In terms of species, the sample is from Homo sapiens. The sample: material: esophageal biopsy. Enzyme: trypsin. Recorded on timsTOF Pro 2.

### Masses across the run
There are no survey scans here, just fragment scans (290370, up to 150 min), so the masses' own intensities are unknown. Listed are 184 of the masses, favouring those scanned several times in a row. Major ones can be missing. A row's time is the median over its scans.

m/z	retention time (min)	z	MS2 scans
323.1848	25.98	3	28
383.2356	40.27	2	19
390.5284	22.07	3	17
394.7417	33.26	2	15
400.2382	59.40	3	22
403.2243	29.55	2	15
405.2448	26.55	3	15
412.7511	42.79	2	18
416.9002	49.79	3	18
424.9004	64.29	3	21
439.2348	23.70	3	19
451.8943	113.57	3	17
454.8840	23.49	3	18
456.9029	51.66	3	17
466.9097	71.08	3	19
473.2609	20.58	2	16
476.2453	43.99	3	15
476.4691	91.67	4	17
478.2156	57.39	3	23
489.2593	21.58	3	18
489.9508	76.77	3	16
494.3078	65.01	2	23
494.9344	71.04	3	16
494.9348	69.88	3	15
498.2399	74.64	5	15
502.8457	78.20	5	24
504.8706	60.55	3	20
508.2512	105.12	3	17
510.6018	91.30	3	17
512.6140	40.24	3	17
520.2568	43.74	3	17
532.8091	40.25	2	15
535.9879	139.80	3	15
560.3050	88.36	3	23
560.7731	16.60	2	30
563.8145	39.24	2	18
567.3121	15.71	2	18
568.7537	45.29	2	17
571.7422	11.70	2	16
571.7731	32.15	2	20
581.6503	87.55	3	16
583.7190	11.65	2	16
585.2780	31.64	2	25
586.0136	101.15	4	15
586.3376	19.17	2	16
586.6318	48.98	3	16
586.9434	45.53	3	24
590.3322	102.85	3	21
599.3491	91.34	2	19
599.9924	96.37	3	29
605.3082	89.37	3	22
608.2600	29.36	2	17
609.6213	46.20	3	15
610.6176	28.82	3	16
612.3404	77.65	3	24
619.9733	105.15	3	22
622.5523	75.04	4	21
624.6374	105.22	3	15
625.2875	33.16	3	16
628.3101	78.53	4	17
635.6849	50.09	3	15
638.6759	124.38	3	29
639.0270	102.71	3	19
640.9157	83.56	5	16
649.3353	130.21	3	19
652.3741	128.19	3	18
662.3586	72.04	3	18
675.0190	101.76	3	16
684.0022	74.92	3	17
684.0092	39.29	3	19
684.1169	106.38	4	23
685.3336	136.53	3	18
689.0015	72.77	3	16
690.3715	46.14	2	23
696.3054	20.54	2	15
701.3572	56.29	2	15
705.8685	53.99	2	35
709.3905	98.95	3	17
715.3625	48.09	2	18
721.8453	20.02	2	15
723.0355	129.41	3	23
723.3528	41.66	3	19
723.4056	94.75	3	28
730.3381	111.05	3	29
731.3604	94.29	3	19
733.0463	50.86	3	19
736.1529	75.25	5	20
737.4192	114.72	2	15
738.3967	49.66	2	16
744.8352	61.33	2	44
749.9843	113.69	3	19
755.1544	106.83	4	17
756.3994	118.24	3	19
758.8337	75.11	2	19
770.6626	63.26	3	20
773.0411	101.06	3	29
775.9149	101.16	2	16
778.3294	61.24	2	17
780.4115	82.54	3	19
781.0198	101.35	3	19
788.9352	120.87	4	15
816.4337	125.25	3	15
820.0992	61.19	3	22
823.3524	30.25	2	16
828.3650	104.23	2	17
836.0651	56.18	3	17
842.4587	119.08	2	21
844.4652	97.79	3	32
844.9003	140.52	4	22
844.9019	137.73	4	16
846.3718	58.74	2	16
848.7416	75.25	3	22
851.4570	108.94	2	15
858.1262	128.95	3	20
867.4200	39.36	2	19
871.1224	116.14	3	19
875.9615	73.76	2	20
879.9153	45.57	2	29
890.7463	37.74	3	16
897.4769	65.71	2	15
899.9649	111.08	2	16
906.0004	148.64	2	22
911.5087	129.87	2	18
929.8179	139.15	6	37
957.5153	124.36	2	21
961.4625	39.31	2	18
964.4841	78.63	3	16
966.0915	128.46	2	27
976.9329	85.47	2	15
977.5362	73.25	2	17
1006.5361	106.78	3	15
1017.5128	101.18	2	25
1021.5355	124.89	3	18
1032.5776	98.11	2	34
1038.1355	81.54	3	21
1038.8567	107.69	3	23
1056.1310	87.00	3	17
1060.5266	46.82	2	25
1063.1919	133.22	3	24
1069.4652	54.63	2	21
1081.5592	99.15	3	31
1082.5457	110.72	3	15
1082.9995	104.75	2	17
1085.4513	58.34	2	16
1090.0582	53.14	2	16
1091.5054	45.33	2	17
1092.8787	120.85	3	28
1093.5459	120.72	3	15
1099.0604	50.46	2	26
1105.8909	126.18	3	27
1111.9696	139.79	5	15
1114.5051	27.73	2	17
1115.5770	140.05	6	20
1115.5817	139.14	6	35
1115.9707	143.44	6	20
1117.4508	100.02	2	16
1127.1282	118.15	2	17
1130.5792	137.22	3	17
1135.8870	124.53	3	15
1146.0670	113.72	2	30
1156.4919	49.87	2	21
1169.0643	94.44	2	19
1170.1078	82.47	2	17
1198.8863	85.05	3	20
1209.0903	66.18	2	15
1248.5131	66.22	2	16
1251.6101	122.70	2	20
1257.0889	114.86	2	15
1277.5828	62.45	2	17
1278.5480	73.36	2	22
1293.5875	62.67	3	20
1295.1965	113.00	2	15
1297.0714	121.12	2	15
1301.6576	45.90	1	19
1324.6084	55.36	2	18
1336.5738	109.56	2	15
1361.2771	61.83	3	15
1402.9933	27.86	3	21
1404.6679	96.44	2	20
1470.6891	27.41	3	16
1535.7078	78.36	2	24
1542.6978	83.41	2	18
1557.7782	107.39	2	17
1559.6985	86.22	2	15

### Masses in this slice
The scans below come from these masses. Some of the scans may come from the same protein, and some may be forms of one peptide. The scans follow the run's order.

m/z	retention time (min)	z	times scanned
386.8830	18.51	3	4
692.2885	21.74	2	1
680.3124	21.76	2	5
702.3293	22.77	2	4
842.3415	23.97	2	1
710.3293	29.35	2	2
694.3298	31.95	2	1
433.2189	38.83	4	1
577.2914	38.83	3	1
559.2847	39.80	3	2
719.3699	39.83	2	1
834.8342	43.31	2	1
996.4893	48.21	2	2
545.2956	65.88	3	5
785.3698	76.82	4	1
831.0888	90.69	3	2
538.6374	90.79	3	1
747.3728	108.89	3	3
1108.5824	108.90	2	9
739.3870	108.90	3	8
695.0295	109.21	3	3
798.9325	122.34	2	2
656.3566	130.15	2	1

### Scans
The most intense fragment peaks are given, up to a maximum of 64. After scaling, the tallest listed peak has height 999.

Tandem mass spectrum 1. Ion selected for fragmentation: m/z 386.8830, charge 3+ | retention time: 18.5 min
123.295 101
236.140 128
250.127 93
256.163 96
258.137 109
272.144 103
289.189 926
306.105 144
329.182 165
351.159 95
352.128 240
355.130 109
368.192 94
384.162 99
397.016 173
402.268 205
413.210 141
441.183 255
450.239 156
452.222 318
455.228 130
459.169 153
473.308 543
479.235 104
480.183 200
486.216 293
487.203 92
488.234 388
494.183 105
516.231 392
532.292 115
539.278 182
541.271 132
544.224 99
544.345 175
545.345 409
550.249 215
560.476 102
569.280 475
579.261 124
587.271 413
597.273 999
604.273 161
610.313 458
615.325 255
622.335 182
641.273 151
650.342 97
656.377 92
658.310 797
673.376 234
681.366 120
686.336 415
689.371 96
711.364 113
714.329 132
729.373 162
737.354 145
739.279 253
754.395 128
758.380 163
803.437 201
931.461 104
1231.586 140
Peak assignments: 289.19 is y3; 402.27 is y4; 473.31 is y5; 544.35 is y6; 673.38 is y7; 931.46 is y9; 686.34 is b6
Best hit: VKEEEAALAAK
Chance of being right: 0.99
Protein: Periplakin (PPL, O60437)

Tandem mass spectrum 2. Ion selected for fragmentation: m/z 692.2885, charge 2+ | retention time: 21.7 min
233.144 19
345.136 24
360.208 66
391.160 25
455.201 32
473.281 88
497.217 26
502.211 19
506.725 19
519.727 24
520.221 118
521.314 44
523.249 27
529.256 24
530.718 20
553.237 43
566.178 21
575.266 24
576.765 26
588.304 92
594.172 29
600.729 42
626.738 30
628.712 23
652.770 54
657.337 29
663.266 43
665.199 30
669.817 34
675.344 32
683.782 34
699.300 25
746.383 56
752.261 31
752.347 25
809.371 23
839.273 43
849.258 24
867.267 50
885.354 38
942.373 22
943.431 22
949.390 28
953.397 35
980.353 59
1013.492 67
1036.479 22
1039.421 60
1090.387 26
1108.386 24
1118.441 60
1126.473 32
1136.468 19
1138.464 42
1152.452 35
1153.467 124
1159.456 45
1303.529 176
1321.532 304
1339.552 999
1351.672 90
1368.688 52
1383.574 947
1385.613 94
Peak assignments: 473.28 is y4; 588.30 is y5; 675.34 is y6; 746.38 is y7; 885.35 is y8; 942.37 is y9; 1039.42 is y10; 520.22 is y10^2; 1153.47 is y11; 345.14 is b3; 1152.45 is b11; 657.34 is y6-18; 1136.47 is y11-17; 683.78 is precursor-17^2
Best hit: TENPGDASDLQGR and an aluminium ion in place of three protons (+23.958 Da), position not fixed by the fragments
Chance of being right: 0.90
Protein: Periplakin (PPL, O60437)

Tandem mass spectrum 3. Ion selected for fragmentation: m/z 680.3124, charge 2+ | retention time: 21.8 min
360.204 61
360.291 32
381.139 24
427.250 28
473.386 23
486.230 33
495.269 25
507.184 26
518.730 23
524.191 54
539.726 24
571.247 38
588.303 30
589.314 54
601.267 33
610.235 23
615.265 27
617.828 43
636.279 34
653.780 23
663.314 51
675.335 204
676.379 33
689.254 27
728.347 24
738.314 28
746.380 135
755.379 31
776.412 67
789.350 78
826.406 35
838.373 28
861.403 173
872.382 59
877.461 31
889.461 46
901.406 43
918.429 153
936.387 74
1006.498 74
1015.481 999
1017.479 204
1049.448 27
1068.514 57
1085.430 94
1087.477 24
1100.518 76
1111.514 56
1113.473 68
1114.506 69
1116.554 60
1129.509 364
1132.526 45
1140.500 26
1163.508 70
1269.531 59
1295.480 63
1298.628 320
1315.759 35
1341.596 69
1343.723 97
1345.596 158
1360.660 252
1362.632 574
Against scan 2, the neutral mass is about 23.95 Da lighter. The peaks in common include that scan's y5, y6 and y7. Moved by the same mass: scan 2's y8 to 861.40, y9 to 918.43, y10 to 1015.48, y11 to 1129.51.
Peak assignments: 360.20 is y3; 588.30 is y5; 675.34 is y6; 746.38 is y7; 861.40 is y8; 918.43 is y9; 1015.48 is y10; 1129.51 is y11; 901.41 is y9-17; 1111.51 is y11-18
Best hit: TENPGDASDLQGR
Chance of being right: 0.99
Protein: Periplakin (PPL, O60437)

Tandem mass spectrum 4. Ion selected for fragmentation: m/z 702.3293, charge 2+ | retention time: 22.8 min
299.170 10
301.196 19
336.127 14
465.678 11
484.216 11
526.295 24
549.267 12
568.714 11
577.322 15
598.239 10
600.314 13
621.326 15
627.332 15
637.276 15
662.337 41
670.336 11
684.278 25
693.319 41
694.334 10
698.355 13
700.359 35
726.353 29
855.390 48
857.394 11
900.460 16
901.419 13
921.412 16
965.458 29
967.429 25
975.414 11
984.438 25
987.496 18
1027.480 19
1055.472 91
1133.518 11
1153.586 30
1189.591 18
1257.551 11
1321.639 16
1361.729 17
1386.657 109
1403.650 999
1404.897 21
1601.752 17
Peak assignments: 549.27 is y4; 1133.52 is y10; 726.35 is b7; 855.39 is b8; 984.44 is b9; 1055.47 is b10; 1257.55 is b11; 698.36 is a7; 1027.48 is a10; 693.32 is precursor-18^2; 1403.65 is precursor
Best hit: NRPDSGVEEAW[Oxidation]K
Chance of being right: 0.65
Protein: Periplakin (PPL, O60437), if the peptide is right

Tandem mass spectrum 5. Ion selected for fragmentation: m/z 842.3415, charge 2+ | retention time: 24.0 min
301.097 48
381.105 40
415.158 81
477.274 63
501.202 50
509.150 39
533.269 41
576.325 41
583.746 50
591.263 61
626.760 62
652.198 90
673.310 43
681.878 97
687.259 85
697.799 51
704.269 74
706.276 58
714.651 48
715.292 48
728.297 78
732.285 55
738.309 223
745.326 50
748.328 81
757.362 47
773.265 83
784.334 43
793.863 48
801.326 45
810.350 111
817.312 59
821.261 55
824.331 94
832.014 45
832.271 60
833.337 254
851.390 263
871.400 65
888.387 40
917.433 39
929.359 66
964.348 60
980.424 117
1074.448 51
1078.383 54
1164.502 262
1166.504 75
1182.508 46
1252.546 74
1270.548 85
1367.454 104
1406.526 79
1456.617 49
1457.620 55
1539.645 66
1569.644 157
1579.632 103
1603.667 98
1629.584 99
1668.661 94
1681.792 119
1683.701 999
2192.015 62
Peak assignments: 591.26 is y6; 738.31 is y7; 851.39 is y8; 980.42 is y9; 1182.51 is y10; 728.30 is y13^2; 1569.64 is y14; 415.16 is b4; 704.27 is b6; 1164.50 is y10-18; 626.76 is y11-17^2; 929.36 is b8-17; 1406.53 is b13-17; 810.35 is precursor-64^2; 833.34 is precursor-18^2
Best hit: NNGESW[Oxidation]ELM[Oxidation]DSAGNK
Chance of being right: 0.75
Protein: Periplakin (PPL, O60437), if the peptide is right

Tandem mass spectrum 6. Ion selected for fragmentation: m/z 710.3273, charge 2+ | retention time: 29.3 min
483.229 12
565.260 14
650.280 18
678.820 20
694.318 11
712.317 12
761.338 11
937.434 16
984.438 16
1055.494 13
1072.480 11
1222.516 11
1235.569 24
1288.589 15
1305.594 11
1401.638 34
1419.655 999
Peak assignments: 565.26 is y4; 694.32 is y5; 937.43 is y8; 1305.59 is y11; 483.23 is b4; 984.44 is b9; 1055.49 is b10; 1288.59 is y11-17; 1419.66 is precursor
Best hit: NRPDSGVEEAW[Dioxidation]K
Chance of being right: 0.35
Protein: Periplakin (PPL, O60437), if the peptide is right

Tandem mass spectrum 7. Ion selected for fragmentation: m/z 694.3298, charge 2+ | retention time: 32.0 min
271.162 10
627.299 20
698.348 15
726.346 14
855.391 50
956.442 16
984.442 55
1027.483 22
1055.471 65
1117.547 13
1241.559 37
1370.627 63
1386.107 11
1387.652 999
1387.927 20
Peak assignments: 726.35 is b7; 855.39 is b8; 984.44 is b9; 1055.47 is b10; 1241.56 is b11; 956.44 is a9; 1027.48 is a10; 1387.65 is precursor
Best hit: NRPDSGVEEAWK
Chance of being right: 0.90
Protein: Periplakin (PPL, O60437)

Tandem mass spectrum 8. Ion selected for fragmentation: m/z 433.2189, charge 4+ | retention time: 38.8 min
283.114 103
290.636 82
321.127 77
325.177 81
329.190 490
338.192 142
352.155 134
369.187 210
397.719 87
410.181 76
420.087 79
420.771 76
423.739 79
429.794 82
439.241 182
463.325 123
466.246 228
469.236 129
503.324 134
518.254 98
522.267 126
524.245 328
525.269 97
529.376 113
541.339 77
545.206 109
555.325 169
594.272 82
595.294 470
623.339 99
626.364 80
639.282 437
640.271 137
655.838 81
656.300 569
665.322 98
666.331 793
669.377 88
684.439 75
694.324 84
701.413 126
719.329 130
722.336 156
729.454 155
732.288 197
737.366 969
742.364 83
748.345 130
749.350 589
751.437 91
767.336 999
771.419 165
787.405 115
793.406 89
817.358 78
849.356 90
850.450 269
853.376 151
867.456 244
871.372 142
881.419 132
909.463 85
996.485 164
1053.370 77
Peak assignments: 329.19 is y3; 466.25 is y4; 595.29 is y5; 666.33 is y6; 737.37 is y7; 369.19 is y7^2; 850.45 is y8; 524.25 is b5; 767.34 is b7
Best hit: LHSEGDQLLAAEHPGR
Chance of being right: 0.99
Protein: Periplakin (PPL, O60437)

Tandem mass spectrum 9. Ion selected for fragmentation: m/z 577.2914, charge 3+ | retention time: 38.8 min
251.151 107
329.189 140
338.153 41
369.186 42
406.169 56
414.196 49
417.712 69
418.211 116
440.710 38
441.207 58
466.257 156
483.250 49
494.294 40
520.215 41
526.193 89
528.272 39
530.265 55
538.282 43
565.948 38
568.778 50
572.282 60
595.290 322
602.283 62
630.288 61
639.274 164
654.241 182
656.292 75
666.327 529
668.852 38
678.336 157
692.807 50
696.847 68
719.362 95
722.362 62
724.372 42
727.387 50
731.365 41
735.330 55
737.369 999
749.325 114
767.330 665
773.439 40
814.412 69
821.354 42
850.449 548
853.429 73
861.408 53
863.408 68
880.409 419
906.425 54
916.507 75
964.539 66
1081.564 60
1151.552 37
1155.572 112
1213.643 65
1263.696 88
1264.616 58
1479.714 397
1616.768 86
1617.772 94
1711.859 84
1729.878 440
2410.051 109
Same neutral mass as scan 8, in a different charge state and at about the same time. The peaks in common include that scan's b7, y3, y4, y5, y6, y7, y7^2 and y8.
Peak assignments: 329.19 is y3; 466.26 is y4; 595.29 is y5; 666.33 is y6; 737.37 is y7; 369.19 is y7^2; 850.45 is y8; 696.85 is y13^2; 1479.71 is y14; 1616.77 is y15; 251.15 is b2; 639.27 is b6; 767.33 is b7; 880.41 is b8; 440.71 is b8^2; 1264.62 is b12; 719.36 is y7-18; 731.37 is y14-18^2; 749.33 is b7-18; 414.20 is int. GDQL; 1617.77 is y15 13C
Best hit: LHSEGDQLLAAEHPGR
Chance of being right: 0.99
Protein: Periplakin (PPL, O60437)

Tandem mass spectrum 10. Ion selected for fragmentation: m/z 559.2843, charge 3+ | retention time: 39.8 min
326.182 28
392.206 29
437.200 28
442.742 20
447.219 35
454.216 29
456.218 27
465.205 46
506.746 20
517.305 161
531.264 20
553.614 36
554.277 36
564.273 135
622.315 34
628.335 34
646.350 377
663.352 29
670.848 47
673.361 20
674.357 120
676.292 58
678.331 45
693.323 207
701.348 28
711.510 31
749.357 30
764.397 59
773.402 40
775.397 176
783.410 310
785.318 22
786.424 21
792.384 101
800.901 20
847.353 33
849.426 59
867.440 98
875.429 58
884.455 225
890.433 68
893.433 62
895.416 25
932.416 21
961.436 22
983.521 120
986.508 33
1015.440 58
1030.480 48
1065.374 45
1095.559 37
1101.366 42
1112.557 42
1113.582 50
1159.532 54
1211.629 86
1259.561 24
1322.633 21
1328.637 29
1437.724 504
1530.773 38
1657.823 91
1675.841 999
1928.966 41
Peak assignments: none
Best hit: unknown

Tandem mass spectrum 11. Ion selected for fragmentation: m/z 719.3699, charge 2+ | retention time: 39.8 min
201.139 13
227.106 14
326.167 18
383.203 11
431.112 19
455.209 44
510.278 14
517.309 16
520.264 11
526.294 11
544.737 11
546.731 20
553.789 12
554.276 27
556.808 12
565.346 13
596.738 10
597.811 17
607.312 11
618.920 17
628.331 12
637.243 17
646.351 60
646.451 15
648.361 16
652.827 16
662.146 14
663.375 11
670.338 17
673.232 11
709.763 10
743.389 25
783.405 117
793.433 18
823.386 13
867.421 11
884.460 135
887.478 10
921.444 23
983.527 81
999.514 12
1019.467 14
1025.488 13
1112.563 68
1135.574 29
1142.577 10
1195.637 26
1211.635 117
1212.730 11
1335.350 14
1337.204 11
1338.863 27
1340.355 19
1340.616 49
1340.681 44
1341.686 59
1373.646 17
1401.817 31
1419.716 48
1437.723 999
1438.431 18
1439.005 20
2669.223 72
Peak assignments: 517.31 is y4; 646.35 is y5; 783.41 is y6; 884.46 is y7; 983.53 is y8; 1112.56 is y9; 1211.64 is y10; 1340.68 is y11; 227.11 is b2; 326.17 is b3; 455.21 is b4; 554.28 is b5; 921.44 is b8; 1135.57 is b10; 628.33 is y5-18; 383.20 is y6-18^2; 867.42 is y7-17; 597.81 is y10-17^2; 1437.72 is precursor; 1341.69 is y11 13C
Best hit: PEVEVTHETLQR
Chance of being right: 0.99
Protein: Periplakin (PPL, O60437)

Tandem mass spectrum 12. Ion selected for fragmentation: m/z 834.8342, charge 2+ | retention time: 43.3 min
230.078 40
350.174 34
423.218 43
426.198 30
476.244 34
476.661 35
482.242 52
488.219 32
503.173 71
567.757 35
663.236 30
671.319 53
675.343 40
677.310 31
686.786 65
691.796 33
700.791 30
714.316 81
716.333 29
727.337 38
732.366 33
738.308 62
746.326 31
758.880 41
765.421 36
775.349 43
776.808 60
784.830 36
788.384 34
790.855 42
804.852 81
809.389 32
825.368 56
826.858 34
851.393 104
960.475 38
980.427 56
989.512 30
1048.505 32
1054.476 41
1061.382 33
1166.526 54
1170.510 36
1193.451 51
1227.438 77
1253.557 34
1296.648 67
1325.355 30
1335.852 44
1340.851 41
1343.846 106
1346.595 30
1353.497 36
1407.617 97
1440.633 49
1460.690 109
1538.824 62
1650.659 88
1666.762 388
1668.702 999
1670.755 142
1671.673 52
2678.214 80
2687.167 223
Peak assignments: 476.24 is y5; 738.31 is y7; 851.39 is y8; 426.20 is y8^2; 980.43 is y9; 1166.53 is y10; 1253.56 is y11; 691.80 is y12^2; 230.08 is b2; 503.17 is b5; 1193.45 is b10; 1061.38 is b9-17
Best hit: NN[Deamidated]GESWELM[Oxidation]DSAGNK
Chance of being right: 0.80
Not ruled out: N[Deamidated]NGESWELM[Oxidation]DSAGNK (0.05)
The site of the modification is ambiguous.
Protein: Periplakin (PPL, O60437)

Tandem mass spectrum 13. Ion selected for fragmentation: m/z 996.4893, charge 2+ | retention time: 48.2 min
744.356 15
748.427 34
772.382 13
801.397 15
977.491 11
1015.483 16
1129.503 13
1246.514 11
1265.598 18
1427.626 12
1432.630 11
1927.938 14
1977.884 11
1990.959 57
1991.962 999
Peak assignments: 1015.48 is y10; 1129.50 is y11; 744.36 is y14^2; 977.49 is b8; 1991.96 is precursor
Best hit: YEVLKTENPGDASDLQGR
Chance of being right: 0.60
Protein: Periplakin (PPL, O60437), if the peptide is right

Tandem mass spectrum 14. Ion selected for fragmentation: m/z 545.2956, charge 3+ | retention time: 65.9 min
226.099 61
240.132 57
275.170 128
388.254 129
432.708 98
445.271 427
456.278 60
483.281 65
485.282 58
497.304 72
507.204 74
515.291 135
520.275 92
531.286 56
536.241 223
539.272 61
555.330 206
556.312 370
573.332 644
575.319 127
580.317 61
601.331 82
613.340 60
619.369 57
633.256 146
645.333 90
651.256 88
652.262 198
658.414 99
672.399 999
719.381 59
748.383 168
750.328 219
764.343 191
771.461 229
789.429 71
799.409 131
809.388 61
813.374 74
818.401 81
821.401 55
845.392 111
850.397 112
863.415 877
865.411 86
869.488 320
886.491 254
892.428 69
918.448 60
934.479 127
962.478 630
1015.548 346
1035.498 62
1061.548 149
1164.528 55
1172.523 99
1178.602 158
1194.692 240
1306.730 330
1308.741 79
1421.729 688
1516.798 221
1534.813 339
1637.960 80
Peak assignments: 275.17 is y2; 388.25 is y3; 445.27 is y4; 573.33 is y5; 672.40 is y6; 771.46 is y7; 886.49 is y8; 1015.55 is y9; 1178.60 is y10; 1421.73 is y12; 1534.81 is y13; 456.28 is b4; 748.38 is b6; 863.42 is b7; 962.48 is b8; 1061.55 is b9; 531.29 is b9^2; 556.31 is y5-17; 645.33 is y11-17^2; 1516.80 is y13-18; 601.33 is b5-18; 845.39 is b7-18; 934.48 is a8; 507.20 is int. YEDV; 520.28 is int. LDKY
Best hit: VLDKYEDVVQGLQK
Chance of being right: 0.99
Protein: Periplakin (PPL, O60437)

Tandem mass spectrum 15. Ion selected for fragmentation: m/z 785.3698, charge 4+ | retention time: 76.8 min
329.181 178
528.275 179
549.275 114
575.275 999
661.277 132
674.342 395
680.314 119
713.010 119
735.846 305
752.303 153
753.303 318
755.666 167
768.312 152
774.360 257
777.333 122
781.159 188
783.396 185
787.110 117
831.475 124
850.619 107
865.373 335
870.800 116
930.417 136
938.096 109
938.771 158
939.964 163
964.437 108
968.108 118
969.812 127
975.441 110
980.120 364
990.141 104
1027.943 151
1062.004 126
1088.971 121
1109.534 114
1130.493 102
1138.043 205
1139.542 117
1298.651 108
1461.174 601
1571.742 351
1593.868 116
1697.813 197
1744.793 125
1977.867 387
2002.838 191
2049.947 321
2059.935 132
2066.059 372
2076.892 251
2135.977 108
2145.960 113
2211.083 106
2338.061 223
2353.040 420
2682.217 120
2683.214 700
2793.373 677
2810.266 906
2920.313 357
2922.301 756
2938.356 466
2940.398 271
Peak assignments: none
Best hit: unidentified

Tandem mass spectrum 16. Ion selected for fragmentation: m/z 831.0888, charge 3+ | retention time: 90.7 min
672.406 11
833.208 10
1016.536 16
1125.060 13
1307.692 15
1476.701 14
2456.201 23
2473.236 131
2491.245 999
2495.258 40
Peak assignments: 672.41 is y6; 1125.06 is y19^2; 1476.70 is b12; 2491.25 is precursor
Best hit: ELDDQEKVLDKYEDVVQGLQK
Chance of being right: 0.60
Protein: Periplakin (PPL, O60437), if the peptide is right

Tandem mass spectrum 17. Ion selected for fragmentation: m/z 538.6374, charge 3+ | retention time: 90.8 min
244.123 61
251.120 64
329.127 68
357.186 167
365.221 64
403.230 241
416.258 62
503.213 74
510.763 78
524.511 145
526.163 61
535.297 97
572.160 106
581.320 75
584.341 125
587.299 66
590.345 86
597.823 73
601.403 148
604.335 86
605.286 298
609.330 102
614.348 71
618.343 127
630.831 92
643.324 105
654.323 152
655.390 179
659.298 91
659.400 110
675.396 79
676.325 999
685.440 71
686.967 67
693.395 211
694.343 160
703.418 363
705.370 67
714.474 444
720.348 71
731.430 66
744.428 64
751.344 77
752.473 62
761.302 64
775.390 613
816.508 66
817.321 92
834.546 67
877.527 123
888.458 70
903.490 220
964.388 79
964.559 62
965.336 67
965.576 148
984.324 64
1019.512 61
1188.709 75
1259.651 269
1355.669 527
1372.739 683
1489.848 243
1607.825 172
Peak assignments: 403.23 is y3; 605.29 is y5; 676.33 is y6; 775.39 is y7; 903.49 is y8; 1259.65 is y12; 1372.74 is y13; 251.12 is y4-17^2; 659.30 is y6-17; 693.40 is b7-18; 597.82 is b12-17^2
Best hit: QLLAGLDKVASDLDR
Chance of being right: 0.99
Protein: Periplakin (PPL, O60437)

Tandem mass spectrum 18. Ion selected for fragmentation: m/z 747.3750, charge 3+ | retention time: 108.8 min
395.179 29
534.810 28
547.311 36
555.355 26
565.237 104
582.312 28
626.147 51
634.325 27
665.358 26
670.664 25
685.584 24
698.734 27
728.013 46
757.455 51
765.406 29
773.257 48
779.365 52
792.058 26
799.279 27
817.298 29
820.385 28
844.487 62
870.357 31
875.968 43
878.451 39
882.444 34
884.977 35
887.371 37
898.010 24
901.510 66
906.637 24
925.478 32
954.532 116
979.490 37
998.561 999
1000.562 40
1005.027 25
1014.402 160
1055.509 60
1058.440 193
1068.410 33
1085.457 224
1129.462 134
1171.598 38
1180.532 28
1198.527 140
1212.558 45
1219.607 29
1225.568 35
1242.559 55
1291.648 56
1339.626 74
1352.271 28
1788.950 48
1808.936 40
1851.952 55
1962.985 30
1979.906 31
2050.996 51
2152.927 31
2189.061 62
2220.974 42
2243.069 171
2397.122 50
Peak assignments: 757.46 is y7; 844.49 is y8; 901.51 is y9; 998.56 is y10; 817.30 is b8; 1058.44 is b10; 1129.46 is b11; 1242.56 is b12; 1339.63 is b13; 1962.99 is y19-18; 799.28 is b8-18
Best hit: STAEGEAFIQALPGSGTTPLLR + an aluminium ion in place of three protons (+23.958 Da) (site open)
Chance of being right: 0.40
Protein: Periplakin (PPL, O60437), if the peptide is right

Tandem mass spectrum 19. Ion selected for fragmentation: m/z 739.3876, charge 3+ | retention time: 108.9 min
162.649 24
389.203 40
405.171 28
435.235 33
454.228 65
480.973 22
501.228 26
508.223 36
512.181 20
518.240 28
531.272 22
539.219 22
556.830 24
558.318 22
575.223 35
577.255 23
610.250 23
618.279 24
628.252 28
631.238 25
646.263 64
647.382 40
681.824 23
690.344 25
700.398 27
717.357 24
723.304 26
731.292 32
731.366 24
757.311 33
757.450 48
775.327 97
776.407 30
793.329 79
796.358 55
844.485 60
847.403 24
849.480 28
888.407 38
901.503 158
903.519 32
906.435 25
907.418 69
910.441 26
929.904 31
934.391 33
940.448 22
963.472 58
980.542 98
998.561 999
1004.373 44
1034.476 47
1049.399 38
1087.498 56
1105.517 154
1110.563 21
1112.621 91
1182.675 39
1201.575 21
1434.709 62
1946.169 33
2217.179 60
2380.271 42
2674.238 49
Peak assignments: 757.45 is y7; 844.49 is y8; 901.50 is y9; 998.56 is y10; 1182.68 is y12; 575.22 is b6; 646.26 is b7; 793.33 is b8; 1034.48 is b10; 1105.52 is b11; 980.54 is y10-18; 628.25 is b7-18; 775.33 is b8-18; 888.41 is b9-18; 1087.50 is b11-18; 1201.58 is b12-17; 405.17 is int. GEAF; 501.23 is int. PGSGTT
Best hit: STAEGEAFIQALPGSGTTPLLR
Chance of being right: 0.90
Protein: Periplakin (PPL, O60437)

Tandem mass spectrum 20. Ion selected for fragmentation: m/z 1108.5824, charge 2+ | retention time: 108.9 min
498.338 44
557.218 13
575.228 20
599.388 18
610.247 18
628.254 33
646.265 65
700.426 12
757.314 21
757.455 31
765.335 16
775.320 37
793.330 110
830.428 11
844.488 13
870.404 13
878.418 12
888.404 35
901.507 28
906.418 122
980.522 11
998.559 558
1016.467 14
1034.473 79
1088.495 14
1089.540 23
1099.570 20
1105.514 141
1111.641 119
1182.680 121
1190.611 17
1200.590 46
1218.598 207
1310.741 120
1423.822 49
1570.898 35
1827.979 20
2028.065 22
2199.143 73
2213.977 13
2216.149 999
The same neutral mass as scan 19, at another charge and at about the same time. The peaks in common include that scan's b8, b10, b11, y7, y8, y9, y10 and y12.
Peak assignments: 498.34 is y4; 599.39 is y5; 700.43 is y6; 757.46 is y7; 844.49 is y8; 901.51 is y9; 998.56 is y10; 1111.64 is y11; 1182.68 is y12; 1310.74 is y13; 1423.82 is y14; 1570.90 is y15; 1827.98 is y18; 2028.07 is y20; 575.23 is b6; 646.27 is b7; 793.33 is b8; 906.42 is b9; 1034.47 is b10; 1105.51 is b11; 1218.60 is b12; 557.22 is b6-18; 628.25 is b7-18; 775.32 is b8-18; 888.40 is b9-18; 1016.47 is b10-18; 1088.50 is b11-17; 1200.59 is b12-18; 765.34 is a8; 878.42 is a9; 1099.57 is precursor-18^2; 2216.15 is precursor
Best hit: STAEGEAFIQALPGSGTTPLLR
Chance of being right: 0.99
Protein: Periplakin (PPL, O60437)

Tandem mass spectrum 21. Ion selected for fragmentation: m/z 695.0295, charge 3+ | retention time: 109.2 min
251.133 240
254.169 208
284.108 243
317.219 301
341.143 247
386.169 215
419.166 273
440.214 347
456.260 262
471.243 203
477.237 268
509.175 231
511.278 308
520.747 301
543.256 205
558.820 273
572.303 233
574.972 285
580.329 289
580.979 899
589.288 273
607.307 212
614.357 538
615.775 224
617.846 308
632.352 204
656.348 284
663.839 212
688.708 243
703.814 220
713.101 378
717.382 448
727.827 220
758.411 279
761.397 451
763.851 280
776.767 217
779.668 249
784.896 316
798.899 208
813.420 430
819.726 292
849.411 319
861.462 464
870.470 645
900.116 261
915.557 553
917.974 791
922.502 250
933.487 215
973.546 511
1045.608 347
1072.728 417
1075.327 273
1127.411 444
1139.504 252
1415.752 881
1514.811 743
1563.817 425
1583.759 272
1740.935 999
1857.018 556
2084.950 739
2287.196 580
Peak assignments: 632.35 is y5; 761.40 is y6; 973.55 is y8; 1415.75 is y12; 1514.81 is y13; 870.47 is y15^2; 614.36 is y5-18; 813.42 is y14-17^2; 861.46 is y15-18^2; 341.14 is int. DPQ; 440.21 is int. VDPQ; 471.24 is int. LVEE
Best hit: EVDPQVNWAALVEEKLDK
Chance of being right: 0.90
Protein: Periplakin (PPL, O60437)

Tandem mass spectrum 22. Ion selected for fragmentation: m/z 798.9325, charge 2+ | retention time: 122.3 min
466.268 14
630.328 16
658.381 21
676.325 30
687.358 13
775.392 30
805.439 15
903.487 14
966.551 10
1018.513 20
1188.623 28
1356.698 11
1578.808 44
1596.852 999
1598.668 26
Against scan 17, this peptide measures about 17.04 Da lighter. Shared peaks include scan 17's y6, y7 and y8.
Peak assignments: 676.33 is y6; 775.39 is y7; 903.49 is y8; 1018.51 is y9; 1188.62 is y11; 630.33 is y12^2; 466.27 is b5; 805.44 is b8-17; 1596.85 is precursor
Best hit: [Gln->pyro-Glu]-QLLAGLDKVASDLDR
Chance of being right: 0.90
Protein: Periplakin (PPL, O60437)

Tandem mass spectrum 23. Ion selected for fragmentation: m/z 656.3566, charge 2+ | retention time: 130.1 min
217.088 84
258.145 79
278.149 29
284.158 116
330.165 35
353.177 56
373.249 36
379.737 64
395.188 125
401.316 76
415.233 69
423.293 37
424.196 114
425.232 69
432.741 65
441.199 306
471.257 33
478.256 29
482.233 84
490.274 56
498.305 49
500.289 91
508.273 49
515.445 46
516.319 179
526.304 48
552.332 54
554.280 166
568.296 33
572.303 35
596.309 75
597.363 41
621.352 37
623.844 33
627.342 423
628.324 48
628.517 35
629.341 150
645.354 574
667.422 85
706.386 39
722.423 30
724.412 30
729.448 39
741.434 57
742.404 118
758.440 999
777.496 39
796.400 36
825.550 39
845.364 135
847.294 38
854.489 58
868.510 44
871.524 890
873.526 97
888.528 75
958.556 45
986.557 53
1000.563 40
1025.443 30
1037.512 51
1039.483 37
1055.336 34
Peak assignments: 516.32 is y4; 645.35 is y5; 758.44 is y6; 871.52 is y7; 1000.56 is y8; 441.20 is b4; 554.28 is b5; 796.40 is b7; 258.15 is y2-17; 498.31 is y4-18; 627.34 is y5-18; 628.32 is y5-17; 854.49 is y7-17; 284.16 is a3; 330.17 is int. LSE
Best hit: [Glu->pyro-Glu]-ELSELIEQLQK
Chance of being right: 0.75
Protein: Periplakin (PPL, O60437), if the peptide is right

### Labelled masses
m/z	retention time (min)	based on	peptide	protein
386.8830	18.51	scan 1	VKEEEAALAAK	PPL
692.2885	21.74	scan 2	TENPGDASDLQGR plus an aluminium ion in place of three protons (+23.958 Da), site not determined	PPL
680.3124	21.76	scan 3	TENPGDASDLQGR	PPL
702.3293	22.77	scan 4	NRPDSGVEEAW[Oxidation]K (uncertain)	PPL, if the peptide is right
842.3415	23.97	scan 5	NNGESW[Oxidation]ELM[Oxidation]DSAGNK (uncertain)	PPL, if the peptide is right
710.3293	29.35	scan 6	NRPDSGVEEAW[Dioxidation]K (only a guess)	PPL, if the peptide is right
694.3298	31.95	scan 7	NRPDSGVEEAWK	PPL
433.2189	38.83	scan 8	LHSEGDQLLAAEHPGR	PPL
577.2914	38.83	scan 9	LHSEGDQLLAAEHPGR	PPL
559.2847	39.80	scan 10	unknown	-
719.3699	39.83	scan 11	PEVEVTHETLQR	PPL
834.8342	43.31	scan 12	NN[Deamidated]GESWELM[Oxidation]DSAGNK (site uncertain)	PPL
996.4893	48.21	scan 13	YEVLKTENPGDASDLQGR (uncertain)	PPL, if the peptide is right
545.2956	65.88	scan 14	VLDKYEDVVQGLQK	PPL
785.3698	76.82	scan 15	unknown	-
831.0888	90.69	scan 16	ELDDQEKVLDKYEDVVQGLQK (uncertain)	PPL, if the peptide is right
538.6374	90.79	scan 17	QLLAGLDKVASDLDR	PPL
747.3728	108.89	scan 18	STAEGEAFIQALPGSGTTPLLR with an aluminium ion in place of three protons (+23.958 Da) (unlocalised) (only a guess)	PPL, if the peptide is right
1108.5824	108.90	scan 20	STAEGEAFIQALPGSGTTPLLR	PPL
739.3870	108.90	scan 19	STAEGEAFIQALPGSGTTPLLR	PPL
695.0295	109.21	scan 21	EVDPQVNWAALVEEKLDK	PPL
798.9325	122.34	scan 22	[Gln->pyro-Glu]-QLLAGLDKVASDLDR	PPL
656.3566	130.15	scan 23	[Glu->pyro-Glu]-ELSELIEQLQK (uncertain)	PPL, if the peptide is right

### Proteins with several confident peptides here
- Scans 1, 2, 3, 7, 8, 9, 11, 12, 14, 17, 19, 20, 21 and 22: 10 peptides of Periplakin (PPL, O60437). These scans cover residues 131-148, 273-288, 370-383, 428-442, 493-520, 566-587, 835-845 and 871-894 of its 1756 residues. Scans 4, 5, 6, 13, 16, 18 and 23 may belong here too.